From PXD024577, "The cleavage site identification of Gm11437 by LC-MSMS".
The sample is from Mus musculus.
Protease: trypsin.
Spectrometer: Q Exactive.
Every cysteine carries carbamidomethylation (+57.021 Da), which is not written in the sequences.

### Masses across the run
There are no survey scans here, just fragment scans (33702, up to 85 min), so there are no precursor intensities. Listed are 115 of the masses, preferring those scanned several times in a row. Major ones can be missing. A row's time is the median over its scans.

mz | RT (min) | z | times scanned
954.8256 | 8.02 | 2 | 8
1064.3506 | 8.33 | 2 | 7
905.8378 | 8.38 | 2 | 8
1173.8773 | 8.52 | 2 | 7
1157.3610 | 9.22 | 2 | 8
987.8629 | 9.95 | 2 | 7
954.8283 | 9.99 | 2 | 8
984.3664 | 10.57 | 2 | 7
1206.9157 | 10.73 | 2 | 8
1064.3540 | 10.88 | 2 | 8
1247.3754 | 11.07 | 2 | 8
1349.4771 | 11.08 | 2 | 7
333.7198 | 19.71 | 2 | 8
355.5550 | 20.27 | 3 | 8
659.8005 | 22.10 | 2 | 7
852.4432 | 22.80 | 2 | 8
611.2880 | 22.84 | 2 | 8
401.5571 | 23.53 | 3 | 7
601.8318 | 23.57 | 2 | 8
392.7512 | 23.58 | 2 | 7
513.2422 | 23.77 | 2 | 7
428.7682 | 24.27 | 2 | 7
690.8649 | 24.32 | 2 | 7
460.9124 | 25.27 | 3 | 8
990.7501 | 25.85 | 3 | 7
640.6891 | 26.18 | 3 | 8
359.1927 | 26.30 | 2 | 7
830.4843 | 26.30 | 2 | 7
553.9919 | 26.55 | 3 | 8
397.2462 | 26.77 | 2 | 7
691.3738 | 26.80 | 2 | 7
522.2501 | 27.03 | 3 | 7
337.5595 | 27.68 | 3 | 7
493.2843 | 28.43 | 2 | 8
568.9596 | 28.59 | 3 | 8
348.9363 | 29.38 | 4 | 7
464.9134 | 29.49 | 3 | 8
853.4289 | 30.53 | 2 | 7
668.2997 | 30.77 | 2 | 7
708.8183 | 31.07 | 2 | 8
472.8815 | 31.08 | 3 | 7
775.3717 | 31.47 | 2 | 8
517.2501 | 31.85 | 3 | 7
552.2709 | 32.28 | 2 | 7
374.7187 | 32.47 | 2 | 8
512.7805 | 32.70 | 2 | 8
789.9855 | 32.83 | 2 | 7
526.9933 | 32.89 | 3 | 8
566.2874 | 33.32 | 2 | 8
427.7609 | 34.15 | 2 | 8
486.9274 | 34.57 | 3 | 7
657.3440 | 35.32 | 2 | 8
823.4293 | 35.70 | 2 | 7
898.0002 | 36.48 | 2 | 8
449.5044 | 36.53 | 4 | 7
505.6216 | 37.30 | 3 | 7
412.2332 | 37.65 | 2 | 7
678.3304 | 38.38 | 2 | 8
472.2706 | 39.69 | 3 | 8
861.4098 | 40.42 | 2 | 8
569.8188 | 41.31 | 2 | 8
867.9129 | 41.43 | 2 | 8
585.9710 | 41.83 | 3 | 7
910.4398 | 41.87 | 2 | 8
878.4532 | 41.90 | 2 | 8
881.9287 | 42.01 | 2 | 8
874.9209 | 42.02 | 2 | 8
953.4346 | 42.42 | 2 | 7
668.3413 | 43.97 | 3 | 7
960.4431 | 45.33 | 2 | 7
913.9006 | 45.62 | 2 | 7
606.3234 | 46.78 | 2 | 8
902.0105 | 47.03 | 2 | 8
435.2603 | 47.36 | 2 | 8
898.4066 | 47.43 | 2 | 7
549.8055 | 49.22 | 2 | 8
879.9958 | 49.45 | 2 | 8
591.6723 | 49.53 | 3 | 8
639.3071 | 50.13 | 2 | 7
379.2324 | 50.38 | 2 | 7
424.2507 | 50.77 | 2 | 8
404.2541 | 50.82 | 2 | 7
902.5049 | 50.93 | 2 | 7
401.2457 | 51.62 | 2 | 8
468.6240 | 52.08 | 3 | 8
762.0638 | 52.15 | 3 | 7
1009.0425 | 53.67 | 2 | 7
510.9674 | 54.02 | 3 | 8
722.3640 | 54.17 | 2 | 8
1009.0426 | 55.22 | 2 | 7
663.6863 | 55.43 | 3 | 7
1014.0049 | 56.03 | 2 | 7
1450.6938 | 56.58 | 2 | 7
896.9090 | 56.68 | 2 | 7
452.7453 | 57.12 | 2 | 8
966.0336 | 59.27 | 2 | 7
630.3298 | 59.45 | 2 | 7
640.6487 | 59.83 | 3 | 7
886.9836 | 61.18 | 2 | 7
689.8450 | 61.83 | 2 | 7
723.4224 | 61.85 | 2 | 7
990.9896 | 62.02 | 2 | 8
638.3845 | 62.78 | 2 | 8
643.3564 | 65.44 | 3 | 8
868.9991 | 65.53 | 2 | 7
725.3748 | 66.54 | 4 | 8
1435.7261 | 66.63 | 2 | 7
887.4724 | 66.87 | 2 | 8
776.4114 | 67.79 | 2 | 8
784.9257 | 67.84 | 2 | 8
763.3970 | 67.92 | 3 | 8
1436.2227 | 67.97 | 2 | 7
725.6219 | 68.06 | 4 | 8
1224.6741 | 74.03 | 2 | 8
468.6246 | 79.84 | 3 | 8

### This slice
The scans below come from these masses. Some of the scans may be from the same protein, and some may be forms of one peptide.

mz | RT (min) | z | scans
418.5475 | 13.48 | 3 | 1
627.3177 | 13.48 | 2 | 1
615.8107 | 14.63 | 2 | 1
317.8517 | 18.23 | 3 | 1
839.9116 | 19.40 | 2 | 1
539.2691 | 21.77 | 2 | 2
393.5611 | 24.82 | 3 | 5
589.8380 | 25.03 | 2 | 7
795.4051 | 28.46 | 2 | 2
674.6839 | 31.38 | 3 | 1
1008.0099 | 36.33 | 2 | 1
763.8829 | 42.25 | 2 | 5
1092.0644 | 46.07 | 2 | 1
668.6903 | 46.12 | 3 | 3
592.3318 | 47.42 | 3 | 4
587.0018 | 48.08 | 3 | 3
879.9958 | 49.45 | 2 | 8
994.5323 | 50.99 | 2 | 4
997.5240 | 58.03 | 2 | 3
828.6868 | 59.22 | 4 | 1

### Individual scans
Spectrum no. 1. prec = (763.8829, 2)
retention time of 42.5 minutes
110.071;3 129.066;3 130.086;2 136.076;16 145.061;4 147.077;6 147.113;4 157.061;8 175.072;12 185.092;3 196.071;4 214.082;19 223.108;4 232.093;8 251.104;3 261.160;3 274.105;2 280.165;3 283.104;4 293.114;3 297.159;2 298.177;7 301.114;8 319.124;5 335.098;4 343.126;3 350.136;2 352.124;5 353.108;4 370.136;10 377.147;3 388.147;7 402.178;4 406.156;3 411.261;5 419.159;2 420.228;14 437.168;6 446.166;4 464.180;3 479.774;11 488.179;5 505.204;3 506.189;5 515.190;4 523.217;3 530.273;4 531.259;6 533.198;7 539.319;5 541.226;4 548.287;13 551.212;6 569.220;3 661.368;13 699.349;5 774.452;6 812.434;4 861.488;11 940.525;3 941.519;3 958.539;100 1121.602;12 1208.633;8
ID: SSGSSYPSLLQCLK [confident]
Protein: Trypsin (P00761, Sus scrofa), a common contaminant
Peak labels:
y(8)	958.54
b(3)-18	214.08
Y immonium	136.08
y(3)	420.23
y(5)	661.37
y(4)	548.29
b(2)	175.07
y(9)	1121.60
y(7)	861.49
y(8)^2	479.77
b(3)	232.09
b(2)-18	157.06
y(10)	1208.63
b(4)-18	301.11
b(5)-18	388.15
internal-PSL	298.18
y(4)-17	531.26
y(6)	774.45
a(2)	147.08
b(6)-18	551.21
internal-PSLLQ	539.32
internal-PSLLQC	699.35
b(4)	319.12
internal-PSLL	411.26
internal-SG	145.06
y(4)-18	530.27
y(1)	147.11
internal-SY-28	223.11
internal-LQC	402.18
a(6)	541.23
internal-PSL-18	280.17
internal-PS	185.09
b(6)	569.22
y(8)-17	941.52
internal-SY	251.10
b(5)	406.16
y(8)-18	940.53
y(1)-17	130.09

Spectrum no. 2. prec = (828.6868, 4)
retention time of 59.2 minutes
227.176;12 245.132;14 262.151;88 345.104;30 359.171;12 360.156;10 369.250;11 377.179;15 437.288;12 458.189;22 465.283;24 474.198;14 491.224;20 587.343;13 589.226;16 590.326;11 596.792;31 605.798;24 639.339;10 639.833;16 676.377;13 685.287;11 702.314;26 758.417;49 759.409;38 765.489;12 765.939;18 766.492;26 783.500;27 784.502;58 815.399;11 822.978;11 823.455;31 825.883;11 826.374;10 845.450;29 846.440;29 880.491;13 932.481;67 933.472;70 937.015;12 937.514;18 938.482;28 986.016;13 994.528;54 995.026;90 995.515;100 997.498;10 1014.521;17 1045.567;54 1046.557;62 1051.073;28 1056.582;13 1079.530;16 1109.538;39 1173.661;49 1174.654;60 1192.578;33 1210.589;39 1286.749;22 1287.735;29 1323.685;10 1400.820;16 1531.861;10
ID: IITHPNFN[Deamidated]GNTLDN[Deamidated]DIMLIKLSSPATLNSR [unlikely]; alternatively IITHPNFNGN[Deamidated]TLDNDIMLIKLSSPATLNSR picked at isotope +1 [unlikely]; alternatively IITHPNFN[Deamidated]GNTLDNDIMLIKLSSPATLN[Deamidated]SR [unlikely]
Protein: Trypsin (P00761, Sus scrofa), a common contaminant
Peak labels (top candidate):
y(18)^2	995.03
y(2)	262.15
y(9)	932.48
y(11) isotope	1174.65
y(10)	1045.57
y(11)	1173.66
y(7)	758.42
b(10)	1109.54
b(11)	1210.59
b(11)-18	1192.58
b(11)-18^2	596.79
b(7)	823.46
y(8)	845.45
b(8)	938.48
b(4)	465.28
b(11)^2	605.80
y(12)	1286.75
y(14)^2	765.94
y(17)^2	937.51
internal-PNFN[Deamidated]	474.20
internal-IM	245.13
b(6)	676.38
y(18)-18^2	986.02
b(2)	227.18
a(4)	437.29
y(3)-17	359.17
b(15)-18^2	825.88
y(5)	590.33
b(12)	1323.69
b(15)-17^2	826.37

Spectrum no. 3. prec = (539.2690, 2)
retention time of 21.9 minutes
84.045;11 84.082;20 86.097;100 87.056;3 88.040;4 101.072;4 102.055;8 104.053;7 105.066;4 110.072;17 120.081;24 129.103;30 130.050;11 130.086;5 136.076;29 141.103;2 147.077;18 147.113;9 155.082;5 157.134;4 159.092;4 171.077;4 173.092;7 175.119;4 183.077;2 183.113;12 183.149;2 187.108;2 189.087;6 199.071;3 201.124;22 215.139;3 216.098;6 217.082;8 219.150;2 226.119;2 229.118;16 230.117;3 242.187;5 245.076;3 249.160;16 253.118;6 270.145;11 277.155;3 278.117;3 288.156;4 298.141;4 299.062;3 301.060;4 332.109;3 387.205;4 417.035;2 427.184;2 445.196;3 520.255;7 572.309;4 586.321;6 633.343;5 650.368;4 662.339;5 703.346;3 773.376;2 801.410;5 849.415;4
ID: LDSELKNMQ [confident]
Protein: Keratin, type II cytoskeletal 1 (KRT1, P04264, Homo sapiens) (or a close relative), a common contaminant
Peak labels:
L/I immonium	86.10
a(2)	201.12
K-17 immonium	84.08
y(1)	147.08
b(2)	229.12
y(1)-17	130.05
E-18 immonium	84.05
E immonium	102.06
M immonium	104.05
y(4)	520.26
y(5)	633.34
a(3)	288.16
D immonium	88.04
Q immonium	101.07
y(7)	849.42
b(3)-18	298.14
internal-DSE	332.11
b(4)	445.20
y(2)	278.12
N immonium	87.06
b(4)-18	427.18

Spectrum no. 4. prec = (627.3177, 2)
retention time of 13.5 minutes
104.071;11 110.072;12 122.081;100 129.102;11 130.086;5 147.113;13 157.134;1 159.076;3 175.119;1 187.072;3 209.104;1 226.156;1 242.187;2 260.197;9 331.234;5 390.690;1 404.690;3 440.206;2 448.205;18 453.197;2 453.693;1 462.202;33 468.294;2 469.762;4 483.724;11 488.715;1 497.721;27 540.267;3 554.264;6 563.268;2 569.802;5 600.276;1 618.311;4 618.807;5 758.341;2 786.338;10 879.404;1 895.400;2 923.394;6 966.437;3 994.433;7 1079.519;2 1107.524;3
ID: DAEQRGEHALK [confident]
Protein: Keratin, type II cytoskeletal 2 epidermal (KRT2, P35908, Homo sapiens) (or a close relative), a common contaminant
Peak labels:
b(8)^2	462.20
b(9)^2	497.72
y(1)	147.11
H immonium	110.07
y(1)-18	129.10
b(7)	786.34
y(2)	260.20
b(9)	994.43
b(10)^2	554.26
b(8)	923.39
y(1)-17	130.09
y(3)	331.23
parent-17^2	618.81
y(10)^2	569.80
parent-18^2	618.31
y(8)^2	469.76
b(2)	187.07
a(2)	159.08
a(9)	966.44
b(10)	1107.52
y(4)	468.29
a(7)	758.34
a(8)	895.40
a(10)	1079.52
y(2)-18	242.19
b(8)-18^2	453.20
b(8)-17^2	453.69
internal-HA	209.10
b(5)	600.28
b(9)-18^2	488.72

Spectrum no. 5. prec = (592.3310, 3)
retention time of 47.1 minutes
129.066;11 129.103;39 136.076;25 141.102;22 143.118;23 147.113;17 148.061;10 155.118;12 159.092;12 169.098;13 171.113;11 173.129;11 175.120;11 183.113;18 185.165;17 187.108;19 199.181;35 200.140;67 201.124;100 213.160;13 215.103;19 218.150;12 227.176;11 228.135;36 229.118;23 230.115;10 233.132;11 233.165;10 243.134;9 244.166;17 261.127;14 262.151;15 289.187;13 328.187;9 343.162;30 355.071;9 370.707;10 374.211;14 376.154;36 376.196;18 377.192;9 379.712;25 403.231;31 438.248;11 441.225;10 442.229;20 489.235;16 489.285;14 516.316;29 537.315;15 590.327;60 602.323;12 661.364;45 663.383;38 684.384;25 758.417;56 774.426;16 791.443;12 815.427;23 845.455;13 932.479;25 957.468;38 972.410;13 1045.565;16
ID: DIM[Oxidation]LIKLSSPATLNSR [confident]
Protein: Trypsin (P00761, Sus scrofa), a common contaminant
Peak labels:
a(2)	201.12
y(5)	590.33
y(7)	758.42
y(6)	661.36
b(3)	376.15
internal-SSPA	343.16
y(7)^2	379.71
y(9)	932.48
b(2)	229.12
y(3)	376.20
y(10)	1045.57
b(4)	489.24
y(2)	262.15
internal-IM[Oxidation]L	374.21
y(8)	845.46
b(5)	602.32
y(1)	175.12
y(7)-18^2	370.71

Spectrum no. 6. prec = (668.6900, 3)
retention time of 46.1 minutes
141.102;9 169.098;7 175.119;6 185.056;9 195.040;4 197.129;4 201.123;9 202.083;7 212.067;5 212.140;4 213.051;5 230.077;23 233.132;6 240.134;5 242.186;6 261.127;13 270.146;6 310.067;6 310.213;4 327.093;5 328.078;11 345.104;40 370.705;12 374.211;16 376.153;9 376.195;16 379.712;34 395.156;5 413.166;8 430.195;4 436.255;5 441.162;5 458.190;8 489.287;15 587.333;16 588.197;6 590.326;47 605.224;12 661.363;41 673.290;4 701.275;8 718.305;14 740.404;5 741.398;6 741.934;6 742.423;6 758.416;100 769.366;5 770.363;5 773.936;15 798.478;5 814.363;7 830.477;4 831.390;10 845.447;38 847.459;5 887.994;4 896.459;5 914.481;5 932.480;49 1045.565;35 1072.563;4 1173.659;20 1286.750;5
Relative to scan 5, the neutral mass is about 229.08 Da heavier. The peaks in common include scan 5's y(3), y(5), y(6), y(7), y(7)^2, y(8), y(9) and y(10). Moved by the same mass: scan 5's b(2) to 458.19 (b(4) here), b(3) to 605.22 (b(5) here), b(4) to 718.31 (b(6) here), b(5) to 831.39 (b(7) here).
ID: DNDIM[Oxidation]LIKLSSPATLNSR [confident]
Protein: Trypsin (P00761, Sus scrofa), a common contaminant
Peak labels:
y(7)	758.42
y(9)	932.48
y(5)	590.33
y(6)	661.36
b(3)	345.10
y(8)	845.45
y(10)	1045.57
y(7)^2	379.71
b(2)	230.08
y(11)	1173.66
y(3)	376.20
internal-IM[Oxidation]L	374.21
y(11)^2	587.33
y(14)^2	773.94
b(6)	718.31
internal-IM[Oxidation]	261.13
y(7)-18^2	370.71
b(5)	605.22
b(3)-17	328.08
b(7)	831.39
internal-LS	201.12
internal-DIM[Oxidation]	376.15
internal-PA-28	141.10
b(6)-17	701.28
b(4)	458.19
b(7)-17	814.36
a(2)	202.08
internal-PA	169.10
b(5)-17	588.20
internal-PAT	270.15
internal-IM[Oxidation]-28	233.13
internal-IK	242.19
y(1)	175.12
y(14)-64^2	741.93
y(7)-18	740.40
y(15)-64^2	798.48
b(2)-17	213.05
b(2)-18	212.07
b(4)-17	441.16
b(3)-18	327.09
y(12)	1286.75
y(15)^2	830.48
y(16)^2	887.99
a(4)	430.20
b(9)	1072.56

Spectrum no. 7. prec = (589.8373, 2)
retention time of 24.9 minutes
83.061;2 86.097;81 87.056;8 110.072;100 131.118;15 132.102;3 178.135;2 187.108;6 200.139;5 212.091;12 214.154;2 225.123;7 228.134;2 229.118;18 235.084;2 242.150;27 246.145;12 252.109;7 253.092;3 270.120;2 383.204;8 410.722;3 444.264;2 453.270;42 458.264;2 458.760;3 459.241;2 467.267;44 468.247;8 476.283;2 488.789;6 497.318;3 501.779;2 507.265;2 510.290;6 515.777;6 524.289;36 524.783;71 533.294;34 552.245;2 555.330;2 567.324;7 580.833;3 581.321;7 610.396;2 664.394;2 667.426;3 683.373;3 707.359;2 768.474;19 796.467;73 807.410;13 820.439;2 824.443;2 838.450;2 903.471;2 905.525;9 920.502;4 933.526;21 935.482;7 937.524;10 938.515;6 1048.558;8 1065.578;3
ID: IQVRLGEHNI [possible]; alternatively LQVRLGEHNI [possible]
Protein: Trypsin (P00761, Sus scrofa) (or a close relative), a common contaminant
Peak labels (top candidate):
H immonium	110.07
L/I immonium	86.10
b(7)	796.47
y(9)-17^2	524.78
b(8)^2	467.27
b(9)^2	524.29
y(9)^2	533.29
b(2)	242.15
b(8)	933.53
a(7)	768.47
y(2)-17	229.12
y(2)	246.15
y(8)	937.52
a(8)	905.53
y(3)	383.20
N immonium	87.06
y(9)-17	1048.56
b(2)-17	225.12
parent-17^2	581.32
internal-HN	252.11
b(9)-17^2	515.78
y(8)-17	920.50
b(6)	667.43
y(9)	1065.58
b(4)	497.32
parent-18^2	580.83
b(8)-17^2	458.76
y(1)	132.10
y(7)-18^2	410.72
a(2)	214.15
b(8)-18^2	458.26
y(7)-18	820.44
y(7)	838.45
b(5)	610.40
y(5)-17	552.25
y(2)-18	228.13

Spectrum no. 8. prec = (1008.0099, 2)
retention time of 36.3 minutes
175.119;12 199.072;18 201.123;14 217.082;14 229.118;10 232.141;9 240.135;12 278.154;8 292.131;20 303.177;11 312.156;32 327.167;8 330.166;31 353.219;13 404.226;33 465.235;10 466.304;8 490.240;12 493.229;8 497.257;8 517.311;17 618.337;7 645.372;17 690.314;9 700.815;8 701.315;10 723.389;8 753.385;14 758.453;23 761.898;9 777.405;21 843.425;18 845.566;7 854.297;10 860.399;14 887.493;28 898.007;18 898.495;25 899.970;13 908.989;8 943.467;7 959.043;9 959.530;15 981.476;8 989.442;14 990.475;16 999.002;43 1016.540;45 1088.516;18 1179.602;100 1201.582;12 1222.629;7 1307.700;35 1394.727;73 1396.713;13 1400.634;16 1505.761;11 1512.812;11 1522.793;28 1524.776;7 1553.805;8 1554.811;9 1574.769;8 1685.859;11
ID: ESLYQSKYEELQITAGR [confident]
Protein: Keratin, type II cytoskeletal 1 (KRT1, P04264, Homo sapiens) (or a close relative), a common contaminant
Peak labels:
y(10)	1179.60
y(12)	1394.73
y(9)	1016.54
parent-18^2	999.00
y(11)	1307.70
y(4)	404.23
b(3)-18	312.16
b(3)	330.17
y(13)	1522.79
y(8)	887.49
y(7)	758.45
internal-YQ	292.13
b(2)-18	199.07
y(14)^2	843.43
y(5)	517.31
y(6)	645.37
b(2)	217.08
internal-SL	201.12
y(13)-17^2	753.39
y(15)^2	899.97
y(1)	175.12
y(3)	303.18
y(13)-17	1505.76
y(14)	1685.86
a(4)	465.24
b(6)-18	690.31
y(2)	232.14
y(13)^2	761.90
b(4)	493.23
b(8)-18	981.48

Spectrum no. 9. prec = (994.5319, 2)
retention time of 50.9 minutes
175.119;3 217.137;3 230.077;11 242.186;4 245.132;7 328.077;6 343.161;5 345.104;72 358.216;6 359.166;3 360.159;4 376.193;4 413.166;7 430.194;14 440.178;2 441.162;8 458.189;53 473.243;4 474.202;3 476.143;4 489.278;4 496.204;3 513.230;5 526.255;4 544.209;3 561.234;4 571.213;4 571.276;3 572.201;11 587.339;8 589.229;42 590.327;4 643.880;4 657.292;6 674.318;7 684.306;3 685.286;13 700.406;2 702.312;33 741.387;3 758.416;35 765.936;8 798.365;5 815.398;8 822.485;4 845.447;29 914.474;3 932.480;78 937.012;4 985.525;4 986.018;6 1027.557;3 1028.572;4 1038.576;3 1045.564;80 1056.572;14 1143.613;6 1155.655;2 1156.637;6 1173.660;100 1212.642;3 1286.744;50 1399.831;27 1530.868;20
Compared with scan 6, this peptide measures about 16.00 Da lighter. Recurring here: scan 6's y(3), y(5), y(7), y(8), y(9), y(10), y(11) and y(12). Moved by the same mass, divided by the ion's charge: scan 6's b(5) to 589.23, b(6) to 702.31, b(7) to 815.40, b(9) to 1056.57, y(14)^2 to 765.94.
ID: DNDIMLIKLSSPATLNSR [confident]
Protein: Trypsin (P00761, Sus scrofa), a common contaminant
Peak labels:
y(11)	1173.66
y(10)	1045.56
y(9)	932.48
b(3)	345.10
b(4)	458.19
y(12)	1286.74
b(5)	589.23
y(7)	758.42
b(6)	702.31
y(8)	845.45
y(13)	1399.83
y(14)	1530.87
a(4)	430.19
b(9)	1056.57
b(6)-17	685.29
b(2)	230.08
b(5)-17	572.20
y(14)^2	765.94
b(7)	815.40
b(4)-17	441.16
a(6)	674.32
internal-IM	245.13
parent-17^2	986.02
internal-IML	358.22
b(10)	1143.61
b(3)-17	328.08
y(11)-17	1156.64
b(7)-17	798.37
internal-NDI	343.16
a(5)	561.23
y(15)^2	822.49
y(3)	376.19
y(17)^2	937.01
internal-IK	242.19
parent-18^2	985.53
y(5)	590.33
y(12)^2	643.88
y(4)	489.28
internal-DIM	360.16
internal-DIML	473.24
b(5)-18	571.21
y(10)-18	1027.56
internal-IM-28	217.14
y(1)	175.12
y(9)-18	914.47
b(6)-18	684.31
y(7)-17	741.39
y(3)-17	359.17
internal-NDIM	474.20
y(11)-18	1155.66
b(4)-18	440.18

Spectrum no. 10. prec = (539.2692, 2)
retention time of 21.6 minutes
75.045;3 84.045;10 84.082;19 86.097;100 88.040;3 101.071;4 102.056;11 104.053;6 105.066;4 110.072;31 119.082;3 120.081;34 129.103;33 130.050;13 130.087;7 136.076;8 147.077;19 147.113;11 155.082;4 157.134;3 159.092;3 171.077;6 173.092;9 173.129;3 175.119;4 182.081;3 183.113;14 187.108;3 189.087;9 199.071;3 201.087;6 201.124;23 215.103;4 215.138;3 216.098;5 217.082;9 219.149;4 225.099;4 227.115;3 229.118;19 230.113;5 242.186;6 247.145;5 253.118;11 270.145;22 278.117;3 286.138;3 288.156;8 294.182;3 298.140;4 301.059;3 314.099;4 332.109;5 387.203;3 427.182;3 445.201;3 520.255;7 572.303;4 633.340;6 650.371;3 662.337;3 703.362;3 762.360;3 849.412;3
Same precursor as scan 3 and at about the same time. Shared peaks include scan 3's b(2), y(1), y(2), y(4), y(5) and y(7).
ID: LDSELKNMQ [confident]
Protein: Keratin, type II cytoskeletal 1 (KRT1, P04264, Homo sapiens) (or a close relative), a common contaminant
Peak labels:
L/I immonium	86.10
a(2)	201.12
y(1)	147.08
K-17 immonium	84.08
b(2)	229.12
y(1)-17	130.05
E immonium	102.06
E-18 immonium	84.05
a(3)	288.16
y(4)	520.26
y(5)	633.34
M immonium	104.05
internal-DSE	332.11
Q immonium	101.07
internal-DSE-18	314.10
b(3)-18	298.14
D immonium	88.04
y(7)	849.41
y(2)	278.12
b(4)-18	427.18

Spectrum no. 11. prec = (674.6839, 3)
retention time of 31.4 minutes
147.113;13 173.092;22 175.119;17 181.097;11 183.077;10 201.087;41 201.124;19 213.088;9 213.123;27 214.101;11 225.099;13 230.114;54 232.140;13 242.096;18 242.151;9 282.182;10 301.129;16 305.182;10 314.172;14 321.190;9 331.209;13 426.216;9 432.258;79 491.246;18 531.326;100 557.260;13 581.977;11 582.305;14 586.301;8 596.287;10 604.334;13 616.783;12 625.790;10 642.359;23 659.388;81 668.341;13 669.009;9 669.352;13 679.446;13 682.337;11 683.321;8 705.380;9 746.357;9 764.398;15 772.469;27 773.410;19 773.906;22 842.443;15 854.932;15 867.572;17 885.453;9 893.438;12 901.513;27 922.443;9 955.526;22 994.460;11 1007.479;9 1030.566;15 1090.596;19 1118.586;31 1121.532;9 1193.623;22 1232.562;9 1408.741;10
ID: EALYHSKYEELQVTVGR [confident]
Protein: Keratin, type II cytoskeletal 2 epidermal (KRT2, P35908, Homo sapiens) (or a close relative), a common contaminant
Peak labels:
y(5)	531.33
y(6)	659.39
y(4)	432.26
b(2)	201.09
y(7)	772.47
y(8)	901.51
y(6)-17	642.36
y(10)	1193.62
a(2)	173.09
y(13)^2 isotope	773.91
internal-VT	201.12
y(13)^2	773.41
y(1)	175.12
internal-YH	301.13
y(13)-18^2	764.40
y(9)	1030.57
y(14)^2	854.93
b(3)	314.17
y(2)	232.14
y(3)	331.21
internal-HS	225.10
b(10)-18^2	616.78
b(11)^2	682.34
b(5)-18	596.29
b(10)^2	625.79
y(12)	1408.74
b(2)-18	183.08
b(10)-18	1232.56
parent-17^3	669.01
b(12)^2	746.36
internal-LQ	242.15
y(6)-18^2	321.19
b(9)	1121.53
b(6)-18	683.32

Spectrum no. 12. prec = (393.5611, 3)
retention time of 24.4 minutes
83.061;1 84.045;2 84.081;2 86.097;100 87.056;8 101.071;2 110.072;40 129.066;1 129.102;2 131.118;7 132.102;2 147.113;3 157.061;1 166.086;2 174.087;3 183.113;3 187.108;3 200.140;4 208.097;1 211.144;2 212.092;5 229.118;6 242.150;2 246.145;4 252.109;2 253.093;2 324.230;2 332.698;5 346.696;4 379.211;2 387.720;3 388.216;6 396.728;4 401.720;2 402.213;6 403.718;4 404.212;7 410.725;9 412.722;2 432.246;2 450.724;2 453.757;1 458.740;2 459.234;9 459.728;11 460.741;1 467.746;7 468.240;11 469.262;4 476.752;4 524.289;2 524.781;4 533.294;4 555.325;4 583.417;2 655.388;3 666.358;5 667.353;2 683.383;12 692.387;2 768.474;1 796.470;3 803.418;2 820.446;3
ID: IQVRLGEHNI [unlikely]; alternatively LQVRLGEHNI [unlikely]
Protein: Trypsin (P00761, Sus scrofa) (or a close relative), a common contaminant, if the peptide is right
Peak labels (top candidate):
L/I immonium	86.10
H immonium	110.07
y(7)-18^2	410.73
N immonium	87.06
y(2)-17	229.12
y(9)^2	533.29
y(2)	246.15
y(9)-17^2	524.78
y(8)^2	469.26
b(7)	796.47
y(7)-18	820.45
b(2)	242.15
E-18 immonium	84.05
y(1)	132.10
internal-HN	252.11
b(9)^2	524.29
Q immonium	101.07
a(7)	768.47

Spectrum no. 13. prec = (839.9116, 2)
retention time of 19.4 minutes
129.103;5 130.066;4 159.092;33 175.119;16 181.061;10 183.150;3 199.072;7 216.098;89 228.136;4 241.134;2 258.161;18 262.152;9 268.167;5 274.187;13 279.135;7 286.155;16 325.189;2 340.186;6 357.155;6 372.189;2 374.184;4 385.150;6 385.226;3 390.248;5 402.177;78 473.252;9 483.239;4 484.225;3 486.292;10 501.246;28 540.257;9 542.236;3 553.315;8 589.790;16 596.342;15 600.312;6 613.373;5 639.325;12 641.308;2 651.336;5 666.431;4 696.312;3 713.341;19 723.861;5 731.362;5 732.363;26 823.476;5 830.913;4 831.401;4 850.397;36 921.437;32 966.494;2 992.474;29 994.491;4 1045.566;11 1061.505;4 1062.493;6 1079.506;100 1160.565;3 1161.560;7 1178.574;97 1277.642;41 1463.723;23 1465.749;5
ID: SQWVVSAAHCYKSR [confident]
Protein: Trypsin (P00761, Sus scrofa), a common contaminant
Peak labels:
y(9)	1079.51
y(10)	1178.57
b(2)	216.10
b(3)	402.18
y(11)	1277.64
y(6)	850.40
W immonium	159.09
y(7)	921.44
y(8)	992.47
b(4)	501.25
y(12)^2	732.36
y(12)	1463.72
y(5)	713.34
internal-WV-28	258.16
y(10)^2	589.79
internal-WV	286.16
y(1)	175.12
y(11)^2	639.33
y(2)	262.15
a(4)	473.25
y(9)^2	540.26
y(4)	553.32
b(2)-17	199.07
b(5)	600.31
b(3)-17	385.15
y(3)	390.25
parent-18^2	830.91
a(3)	374.18
y(9)-18	1061.51
b(4)-18	483.24
parent-17^2	831.40
internal-WVV	385.23
y(10)-18	1160.57
y(5)-17	696.31

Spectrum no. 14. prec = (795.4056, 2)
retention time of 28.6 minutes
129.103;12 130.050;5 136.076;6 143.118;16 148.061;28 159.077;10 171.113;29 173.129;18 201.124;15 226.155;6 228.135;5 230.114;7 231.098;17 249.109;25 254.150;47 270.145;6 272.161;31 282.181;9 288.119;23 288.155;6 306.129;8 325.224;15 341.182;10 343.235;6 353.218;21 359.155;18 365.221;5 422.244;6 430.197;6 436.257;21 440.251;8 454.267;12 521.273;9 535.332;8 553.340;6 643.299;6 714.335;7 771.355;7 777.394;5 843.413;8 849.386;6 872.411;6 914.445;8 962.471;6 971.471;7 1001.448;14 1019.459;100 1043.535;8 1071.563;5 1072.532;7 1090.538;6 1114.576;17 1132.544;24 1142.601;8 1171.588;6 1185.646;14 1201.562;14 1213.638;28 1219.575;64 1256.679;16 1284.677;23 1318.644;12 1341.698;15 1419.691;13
ID: VATVSLPRSCAAAGTE [confident]
Protein: Trypsin (P00761, Sus scrofa), a common contaminant
Peak labels:
y(10)	1019.46
y(12)	1219.58
b(3)-18	254.15
b(3)	272.16
b(2)	171.11
b(12)	1213.64
y(1)	148.06
y(2)	249.11
y(11)	1132.54
y(3)-18	288.12
b(13)	1284.68
b(4)-18	353.22
y(4)-18	359.16
internal-TV-28	173.13
y(2)-18	231.10
a(2)	143.12
a(13)	1256.68
b(14)	1341.70
internal-TV	201.12
y(10)-18	1001.45
a(12)	1185.65
y(12)-18	1201.56
y(14)	1419.69
y(13)	1318.64
internal-GT	159.08
b(5)-18	440.25
b(11)	1142.60
y(3)	306.13
internal-AGT	230.11
b(6)-18	553.34
internal-TVS-18	270.15
y(5)-18	430.20
internal-TVS	288.16
internal-PRSCAA	643.30
y(1)-18	130.05
b(10)	1071.56

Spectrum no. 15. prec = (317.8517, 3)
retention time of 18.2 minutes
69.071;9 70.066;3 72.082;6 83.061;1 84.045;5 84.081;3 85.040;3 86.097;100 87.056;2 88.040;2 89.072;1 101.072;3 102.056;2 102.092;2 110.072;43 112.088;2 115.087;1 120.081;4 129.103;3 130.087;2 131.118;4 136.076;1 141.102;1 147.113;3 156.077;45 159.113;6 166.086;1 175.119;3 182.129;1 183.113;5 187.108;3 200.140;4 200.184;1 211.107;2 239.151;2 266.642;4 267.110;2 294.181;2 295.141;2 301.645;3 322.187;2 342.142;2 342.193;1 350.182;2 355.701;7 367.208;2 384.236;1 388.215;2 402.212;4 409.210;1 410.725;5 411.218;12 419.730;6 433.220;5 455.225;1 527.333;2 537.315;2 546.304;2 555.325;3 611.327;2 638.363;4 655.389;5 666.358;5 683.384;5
ID: IQVRLGEH [possible]; alternatively LQVRLGEH [possible]
Protein: Trypsin (P00761, Sus scrofa) (or a close relative), a common contaminant
Peak labels (top candidate):
L/I immonium	86.10
y(1)	156.08
H immonium	110.07
y(7)-17^2	411.22
y(6)^2	355.70
y(7)^2	419.73
V immonium	72.08
y(7)-18^2	410.73
E-18 immonium	84.05
Q immonium	101.07
E immonium	102.06
y(3)	342.14
y(2)-18	267.11
R-17 immonium	112.09
y(5)	611.33
y(4)	455.23
internal-QVR	384.24

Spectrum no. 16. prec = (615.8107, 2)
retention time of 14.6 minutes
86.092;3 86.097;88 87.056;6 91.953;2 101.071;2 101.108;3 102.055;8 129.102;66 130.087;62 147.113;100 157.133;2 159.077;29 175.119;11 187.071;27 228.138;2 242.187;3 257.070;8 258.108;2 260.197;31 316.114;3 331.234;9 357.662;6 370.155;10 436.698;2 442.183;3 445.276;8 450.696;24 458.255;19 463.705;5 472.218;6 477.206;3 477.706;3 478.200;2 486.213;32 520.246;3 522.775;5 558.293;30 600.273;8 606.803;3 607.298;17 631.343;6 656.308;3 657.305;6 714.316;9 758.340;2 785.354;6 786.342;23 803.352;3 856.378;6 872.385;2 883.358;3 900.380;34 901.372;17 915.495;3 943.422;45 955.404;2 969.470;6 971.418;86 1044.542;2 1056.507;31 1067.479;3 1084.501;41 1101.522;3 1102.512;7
ID: DAEQRGENALK [confident]
Protein: Keratin, type II cytoskeletal 1 (KRT1, P04264, Homo sapiens) (or a close relative), a common contaminant
Peak labels:
y(1)	147.11
L/I immonium	86.10
b(9)	971.42
y(1)-18	129.10
y(1)-17	130.09
a(9)	943.42
b(10)	1084.50
b(8)	900.38
b(9)^2	486.21
y(2)	260.20
a(10)	1056.51
y(10)^2	558.29
a(2)	159.08
b(2)	187.07
b(8)^2	450.70
b(7)	786.34
y(8)^2	458.26
parent-17^2	607.30
y(3)	331.23
b(5)	600.27
E immonium	102.06
y(4)	445.28
y(6)	631.34
N immonium	87.06
y(9)^2	522.78
b(3)	316.11
b(10)-17	1067.48
parent-18^2	606.80
K immonium	101.11
b(9)-18^2 isotope	477.71
b(9)-18^2	477.21
b(8)-17^2	442.18
y(2)-18	242.19
b(8)-17	883.36
y(8)	915.50
a(7)	758.34
a(8)	872.39
internal-EQ	258.11
Q immonium	101.07
y(9)	1044.54

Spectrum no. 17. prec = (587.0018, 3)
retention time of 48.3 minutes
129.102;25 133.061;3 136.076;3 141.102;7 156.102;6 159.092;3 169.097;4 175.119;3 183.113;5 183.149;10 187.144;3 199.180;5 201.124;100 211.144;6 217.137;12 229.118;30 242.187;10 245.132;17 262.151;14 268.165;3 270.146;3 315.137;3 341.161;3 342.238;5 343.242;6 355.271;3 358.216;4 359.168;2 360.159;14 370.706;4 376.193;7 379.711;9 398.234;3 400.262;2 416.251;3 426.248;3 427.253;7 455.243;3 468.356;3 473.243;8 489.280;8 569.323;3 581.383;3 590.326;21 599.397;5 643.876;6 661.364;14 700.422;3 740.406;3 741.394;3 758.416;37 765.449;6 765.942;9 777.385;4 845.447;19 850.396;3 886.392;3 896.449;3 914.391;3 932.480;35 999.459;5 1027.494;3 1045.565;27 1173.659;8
Relative to scan 5, the neutral mass is about 15.99 Da lighter. Shared peaks include scan 5's y(3), y(5), y(6), y(7), y(7)^2, y(8), y(9) and y(10). Shifted by that mass: that scan's b(3) to 360.16, b(4) to 473.24.
ID: DIMLIKLSSPATLNSR [confident]
Protein: Trypsin (P00761, Sus scrofa), a common contaminant
Peak labels:
a(2)	201.12
y(7)	758.42
y(9)	932.48
b(2)	229.12
y(10)	1045.57
y(5)	590.33
y(8)	845.45
internal-IM	245.13
b(3)	360.16
y(6)	661.36
y(2)	262.15
internal-IM-28	217.14
internal-IK	242.19
y(14)^2	765.94
y(7)^2	379.71
y(11)	1173.66
b(4)	473.24
y(4)	489.28
y(3)	376.19
internal-PA-28	141.10
y(12)^2	643.88
y(7)-18^2	370.71
internal-IML	358.22
internal-PA	169.10
y(13)^2	700.42
internal-KLSS	416.25
y(1)	175.12
y(7)-18	740.41
internal-LIKL	468.36
y(7)-17	741.39
internal-LIK	355.27
internal-PAT	270.15
y(3)-17	359.17

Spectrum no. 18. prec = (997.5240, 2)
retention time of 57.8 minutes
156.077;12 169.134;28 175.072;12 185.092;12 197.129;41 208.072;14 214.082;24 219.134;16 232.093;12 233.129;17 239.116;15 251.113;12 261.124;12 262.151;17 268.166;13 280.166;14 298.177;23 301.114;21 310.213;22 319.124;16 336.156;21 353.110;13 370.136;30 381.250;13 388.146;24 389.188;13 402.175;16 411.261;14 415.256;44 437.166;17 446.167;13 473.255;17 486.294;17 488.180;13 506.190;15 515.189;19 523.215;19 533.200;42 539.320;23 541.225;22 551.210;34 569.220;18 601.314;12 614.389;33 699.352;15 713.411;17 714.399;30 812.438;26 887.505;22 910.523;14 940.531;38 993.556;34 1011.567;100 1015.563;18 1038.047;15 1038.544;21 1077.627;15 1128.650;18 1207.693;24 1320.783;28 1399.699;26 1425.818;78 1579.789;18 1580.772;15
Compared with scan 1, the neutral mass is about 467.28 Da heavier. The peaks in common include that scan's b(2), b(3), b(4) and b(6). Shifted by that mass: that scan's y(1) to 614.39 (y(6) here), y(3) to 887.51 (y(8) here), y(4) to 1015.56 (y(9) here), y(5) to 1128.65 (y(10) here), y(8) to 1425.82 (y(13) here).
ID: SSGSSYPSLLQCLKAPVLS [confident]
Protein: Trypsin (P00761, Sus scrofa), a common contaminant
Peak labels:
y(13)	1425.82
y(4)	415.26
b(6)-18	551.21
y(6)	614.39
b(5)-18	388.15
b(3)-18	214.08
internal-PSL	298.18
internal-PSLLQ	539.32
y(8)	887.51
internal-PVL	310.21
a(6)	541.23
b(4)-18	301.11
b(6)	569.22
b(15)	1579.79
y(9)	1015.56
y(10)	1128.65
y(13)^2	713.41
y(5)	486.29
internal-CLKA	473.26
b(4)	319.12
y(2)	219.13
internal-PSLLQC	699.35
internal-PSL-18	280.17
internal-PSLL	411.26
internal-APV	268.17
internal-APVL	381.25
b(3)	232.09
b(2)	175.07

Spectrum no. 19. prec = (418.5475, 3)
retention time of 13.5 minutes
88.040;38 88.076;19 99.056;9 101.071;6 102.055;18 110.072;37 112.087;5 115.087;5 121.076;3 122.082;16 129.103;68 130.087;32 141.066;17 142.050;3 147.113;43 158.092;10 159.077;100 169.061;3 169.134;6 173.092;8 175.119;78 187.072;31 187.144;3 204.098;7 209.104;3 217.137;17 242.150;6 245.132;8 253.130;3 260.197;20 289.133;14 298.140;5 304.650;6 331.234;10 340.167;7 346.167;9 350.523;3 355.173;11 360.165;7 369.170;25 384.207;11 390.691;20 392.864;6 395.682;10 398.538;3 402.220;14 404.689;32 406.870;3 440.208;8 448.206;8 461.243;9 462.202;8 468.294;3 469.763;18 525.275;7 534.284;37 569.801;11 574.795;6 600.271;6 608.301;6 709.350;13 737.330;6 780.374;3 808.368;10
Same neutral mass as scan 4, at another charge and at about the same time. Shared peaks include scan 4's b(5), b(8)^2, y(1), y(2), y(3), y(4), y(8)^2 and y(10)^2.
ID: DAEQRGEHALK [confident]
Protein: Keratin, type II cytoskeletal 2 epidermal (KRT2, P35908, Homo sapiens) (or a close relative), a common contaminant
Peak labels:
a(2)	159.08
y(1)-18	129.10
y(1)	147.11
a(1)	88.04
y(9)^2	534.28
H immonium	110.07
y(1)-17	130.09
b(2)	187.07
y(2)	260.20
y(8)^2	469.76
E immonium	102.06
y(10)^2	569.80
y(3)	331.23
b(8)^2	462.20
y(9)-18^2	525.28
Q immonium	101.07
b(5)	600.27
R-17 immonium	112.09
y(4)	468.29
b(2)-18	169.06
internal-HA	209.10

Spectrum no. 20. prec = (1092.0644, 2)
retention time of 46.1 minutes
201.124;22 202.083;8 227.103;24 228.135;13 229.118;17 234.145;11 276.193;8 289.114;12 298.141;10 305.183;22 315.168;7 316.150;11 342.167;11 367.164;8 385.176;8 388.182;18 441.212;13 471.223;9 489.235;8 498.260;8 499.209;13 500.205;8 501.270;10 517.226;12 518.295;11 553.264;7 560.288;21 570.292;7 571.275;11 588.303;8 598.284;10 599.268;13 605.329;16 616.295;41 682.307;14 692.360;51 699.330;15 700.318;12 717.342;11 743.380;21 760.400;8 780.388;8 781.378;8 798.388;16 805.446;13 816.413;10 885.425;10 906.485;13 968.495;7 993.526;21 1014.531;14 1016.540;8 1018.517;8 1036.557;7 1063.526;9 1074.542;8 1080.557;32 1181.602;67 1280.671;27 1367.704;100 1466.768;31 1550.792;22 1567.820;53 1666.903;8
ID: DLSSNVTVSVTSSTISSNVASK [confident]
Protein: Keratin, type II cytoskeletal 2 epidermal (KRT2, P35908, Homo sapiens) (or a close relative), a common contaminant
Peak labels:
y(14)	1367.70
y(12)	1181.60
y(16)	1567.82
y(7)	692.36
b(6)	616.30
y(11)	1080.56
y(15)	1466.77
y(13)	1280.67
y(16)-17	1550.79
a(2)	201.12
y(3)	305.18
y(10)	993.53
internal-SSNV	388.18
b(2)	229.12
y(6)	605.33
b(7)-18	699.33
b(6)-17	599.27
y(8)	805.45
y(9)	906.49
b(5)	517.23
internal-SSN	289.11
b(7)-17	700.32
b(7)	717.34
y(2)	234.15
y(5)	518.30
b(3)	316.15
b(3)-18	298.14
b(6)-18	598.28
b(8)	816.41
y(5)-17	501.27
b(9)-18	885.43
y(11)-17	1063.53
b(5)-17	500.21
a(5)	489.24
y(17)	1666.90
y(6)-17	588.30
b(4)-18	385.18
internal-SN	202.08
internal-NVT	315.17

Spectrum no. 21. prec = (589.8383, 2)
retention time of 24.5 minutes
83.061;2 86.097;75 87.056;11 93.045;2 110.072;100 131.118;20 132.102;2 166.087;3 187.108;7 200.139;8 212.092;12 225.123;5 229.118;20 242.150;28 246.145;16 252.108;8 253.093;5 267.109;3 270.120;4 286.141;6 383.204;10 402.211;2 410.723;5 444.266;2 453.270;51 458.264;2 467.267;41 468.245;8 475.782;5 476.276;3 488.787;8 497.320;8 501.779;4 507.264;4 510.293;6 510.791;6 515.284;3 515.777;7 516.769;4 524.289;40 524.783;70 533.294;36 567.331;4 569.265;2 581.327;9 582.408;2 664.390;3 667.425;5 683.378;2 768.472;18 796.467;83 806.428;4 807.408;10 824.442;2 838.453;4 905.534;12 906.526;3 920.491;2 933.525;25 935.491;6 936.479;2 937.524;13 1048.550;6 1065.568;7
ID: IQVRLGEHNI [possible]; alternatively LQVRLGEHNI [possible]
Protein: Trypsin (P00761, Sus scrofa) (or a close relative), a common contaminant
Peak labels (top candidate):
H immonium	110.07
b(7)	796.47
L/I immonium	86.10
y(9)-17^2	524.78
b(8)^2	467.27
b(9)^2	524.29
y(9)^2	533.29
b(2)	242.15
b(8)	933.53
y(2)-17	229.12
a(7)	768.47
y(2)	246.15
y(8)	937.52
a(8)	905.53
N immonium	87.06
y(3)	383.20
parent-17^2	581.33
internal-HN	252.11
b(4)	497.32
b(9)-17^2	515.78
y(9)-17	1048.55
b(2)-17	225.12
b(6)	667.43
y(7)-18^2	410.72
y(7)	838.45
internal-EH	267.11
b(9)-18^2	515.28
y(1)	132.10
b(8)-18^2	458.26
y(5)	569.27
y(8)-17	920.49

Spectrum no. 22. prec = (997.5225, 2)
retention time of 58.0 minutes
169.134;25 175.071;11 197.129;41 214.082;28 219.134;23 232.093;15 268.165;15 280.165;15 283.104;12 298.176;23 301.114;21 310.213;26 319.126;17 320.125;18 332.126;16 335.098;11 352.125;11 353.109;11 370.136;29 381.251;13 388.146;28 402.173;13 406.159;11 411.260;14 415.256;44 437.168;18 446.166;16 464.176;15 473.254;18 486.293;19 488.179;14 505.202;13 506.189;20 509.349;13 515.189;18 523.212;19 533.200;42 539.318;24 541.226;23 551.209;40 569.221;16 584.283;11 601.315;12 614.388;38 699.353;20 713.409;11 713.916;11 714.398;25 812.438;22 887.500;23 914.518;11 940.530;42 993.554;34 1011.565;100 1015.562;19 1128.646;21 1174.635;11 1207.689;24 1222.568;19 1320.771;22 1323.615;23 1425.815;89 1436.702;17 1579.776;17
The same precursor as scan 18 and at about the same time. Recurring here: scan 18's y(4), y(5), y(6), y(8), y(9), y(10), y(13) and y(13)^2.
ID: SSGSSYPSLLQCLKAPVLS [confident]
Protein: Trypsin (P00761, Sus scrofa), a common contaminant
Peak labels:
y(13)	1425.82
y(4)	415.26
b(6)-18	551.21
y(6)	614.39
b(5)-18	388.15
b(3)-18	214.08
internal-PVL	310.21
internal-PSLLQ	539.32
y(2)	219.13
y(8)	887.50
internal-PSL	298.18
a(6)	541.23
y(10)	1128.65
b(4)-18	301.11
internal-PSLLQC	699.35
y(9)	1015.56
y(5)	486.29
internal-CLKA	473.25
b(15)	1579.78
b(4)	319.13
b(6)	569.22
internal-APV	268.17
b(3)	232.09
internal-PSL-18	280.17
internal-PSLL	411.26
internal-APVL	381.25
b(2)	175.07
b(5)	406.16
y(13)^2 isotope	713.92
y(13)^2	713.41

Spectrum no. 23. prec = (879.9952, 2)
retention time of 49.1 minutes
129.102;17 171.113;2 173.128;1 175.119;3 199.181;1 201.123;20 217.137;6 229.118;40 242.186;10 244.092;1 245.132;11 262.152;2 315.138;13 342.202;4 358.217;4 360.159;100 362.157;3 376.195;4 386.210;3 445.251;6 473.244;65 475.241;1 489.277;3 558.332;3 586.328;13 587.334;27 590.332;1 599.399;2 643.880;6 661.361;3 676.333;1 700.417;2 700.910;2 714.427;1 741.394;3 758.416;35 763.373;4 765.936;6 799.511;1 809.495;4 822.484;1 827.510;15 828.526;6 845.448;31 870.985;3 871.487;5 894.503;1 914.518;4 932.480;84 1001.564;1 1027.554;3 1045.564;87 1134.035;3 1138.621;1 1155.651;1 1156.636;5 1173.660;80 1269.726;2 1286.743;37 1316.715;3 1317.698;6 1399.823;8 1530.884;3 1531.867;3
The same neutral mass as scan 17, at another charge. Shared peaks include that scan's y(7), y(8), y(9), y(10), y(11), y(12)^2, y(13)^2 and y(14)^2.
ID: DIMLIKLSSPATLNSR [confident]
Protein: Trypsin (P00761, Sus scrofa), a common contaminant
Peak labels:
b(3)	360.16
y(10)	1045.56
y(9)	932.48
y(11)	1173.66
b(4)	473.24
b(2)	229.12
y(12)	1286.74
y(7)	758.42
y(8)	845.45
y(11)^2	587.33
a(2)	201.12
b(7)	827.51
b(5)	586.33
internal-IM	245.13
internal-IK	242.19
y(13)	1399.82
y(12)^2	643.88
internal-IM-28	217.14
a(4)	445.25
y(14)^2	765.94
y(11)-17	1156.64
parent-17^2	871.49
b(7)-18	809.50
internal-IML	358.22
y(3)	376.20
y(4)	489.28
a(5)	558.33
y(1)	175.12
y(7)-17	741.39
y(10)-18	1027.55
y(6)	661.36
parent-18^2	870.99
y(2)	262.15
y(13)^2	700.42
y(12)-17	1269.73
y(11)-18	1155.65
b(6)	714.43
a(7)	799.51
y(15)^2	822.48
b(9)	1001.56
y(5)	590.33

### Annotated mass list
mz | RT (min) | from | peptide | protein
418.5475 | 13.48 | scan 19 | DAEQRGEHALK | KRT2 of Homo sapiens (or a close relative), a contaminant
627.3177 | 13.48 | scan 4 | DAEQRGEHALK | KRT2 of Homo sapiens (or a close relative), a contaminant
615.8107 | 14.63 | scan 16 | DAEQRGENALK | KRT1 of Homo sapiens (or a close relative), a contaminant
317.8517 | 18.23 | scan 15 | IQVRLGEH (I or L uncertain) | Trypsin (P00761) of Sus scrofa (or a close relative), a contaminant
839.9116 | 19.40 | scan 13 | SQWVVSAAHCYKSR | Trypsin (P00761) of Sus scrofa, a contaminant
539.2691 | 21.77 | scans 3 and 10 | LDSELKNMQ | KRT1 of Homo sapiens (or a close relative), a contaminant
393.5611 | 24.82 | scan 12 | IQVRLGEHNI (only a guess) | Trypsin (P00761) of Sus scrofa (or a close relative), a contaminant, if the peptide is right
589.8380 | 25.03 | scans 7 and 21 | IQVRLGEHNI (I or L uncertain) | Trypsin (P00761) of Sus scrofa (or a close relative), a contaminant
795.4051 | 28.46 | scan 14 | VATVSLPRSCAAAGTE | Trypsin (P00761) of Sus scrofa, a contaminant
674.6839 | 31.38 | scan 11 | EALYHSKYEELQVTVGR | KRT2 of Homo sapiens (or a close relative), a contaminant
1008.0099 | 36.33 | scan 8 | ESLYQSKYEELQITAGR | KRT1 of Homo sapiens (or a close relative), a contaminant
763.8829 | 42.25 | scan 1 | SSGSSYPSLLQCLK | Trypsin (P00761) of Sus scrofa, a contaminant
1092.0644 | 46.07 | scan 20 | DLSSNVTVSVTSSTISSNVASK | KRT2 of Homo sapiens (or a close relative), a contaminant
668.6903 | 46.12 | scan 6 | DNDIM[Oxidation]LIKLSSPATLNSR | Trypsin (P00761) of Sus scrofa, a contaminant
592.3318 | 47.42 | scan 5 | DIM[Oxidation]LIKLSSPATLNSR | Trypsin (P00761) of Sus scrofa, a contaminant
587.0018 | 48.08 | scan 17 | DIMLIKLSSPATLNSR | Trypsin (P00761) of Sus scrofa, a contaminant
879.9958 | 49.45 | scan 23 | DIMLIKLSSPATLNSR | Trypsin (P00761) of Sus scrofa, a contaminant
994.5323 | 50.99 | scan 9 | DNDIMLIKLSSPATLNSR | Trypsin (P00761) of Sus scrofa, a contaminant
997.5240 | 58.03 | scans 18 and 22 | SSGSSYPSLLQCLKAPVLS | Trypsin (P00761) of Sus scrofa, a contaminant
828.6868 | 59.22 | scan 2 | IITHPNFN[Deamidated]GNTLDN[Deamidated]DIMLIKLSSPATLNSR (modification uncertain) | Trypsin (P00761) of Sus scrofa, a contaminant

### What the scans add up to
- Scans 1, 2, 5, 6, 7, 9, 13, 14, 15, 17, 18, 21, 22 and 23: 9 peptides of Trypsin (P00761, Sus scrofa), a common contaminant. These scans cover residues 40-63, 78-123 and 134-152 of its 231 residues. 2 of the peptides could also come from a close relative. Scan 12 may belong here too.
- Scans 3, 8, 10 and 16: 3 peptides of Keratin, type II cytoskeletal 1 (KRT1, P04264, Homo sapiens), a common contaminant. These scans cover residues 252-260, 370-386 and 428-438 of its 644 residues.
- Scans 4, 11, 19 and 20: 3 peptides of Keratin, type II cytoskeletal 2 epidermal (KRT2, P35908, Homo sapiens), a common contaminant. These scans cover residues 368-384, 426-436 and 494-515 of its 639 residues.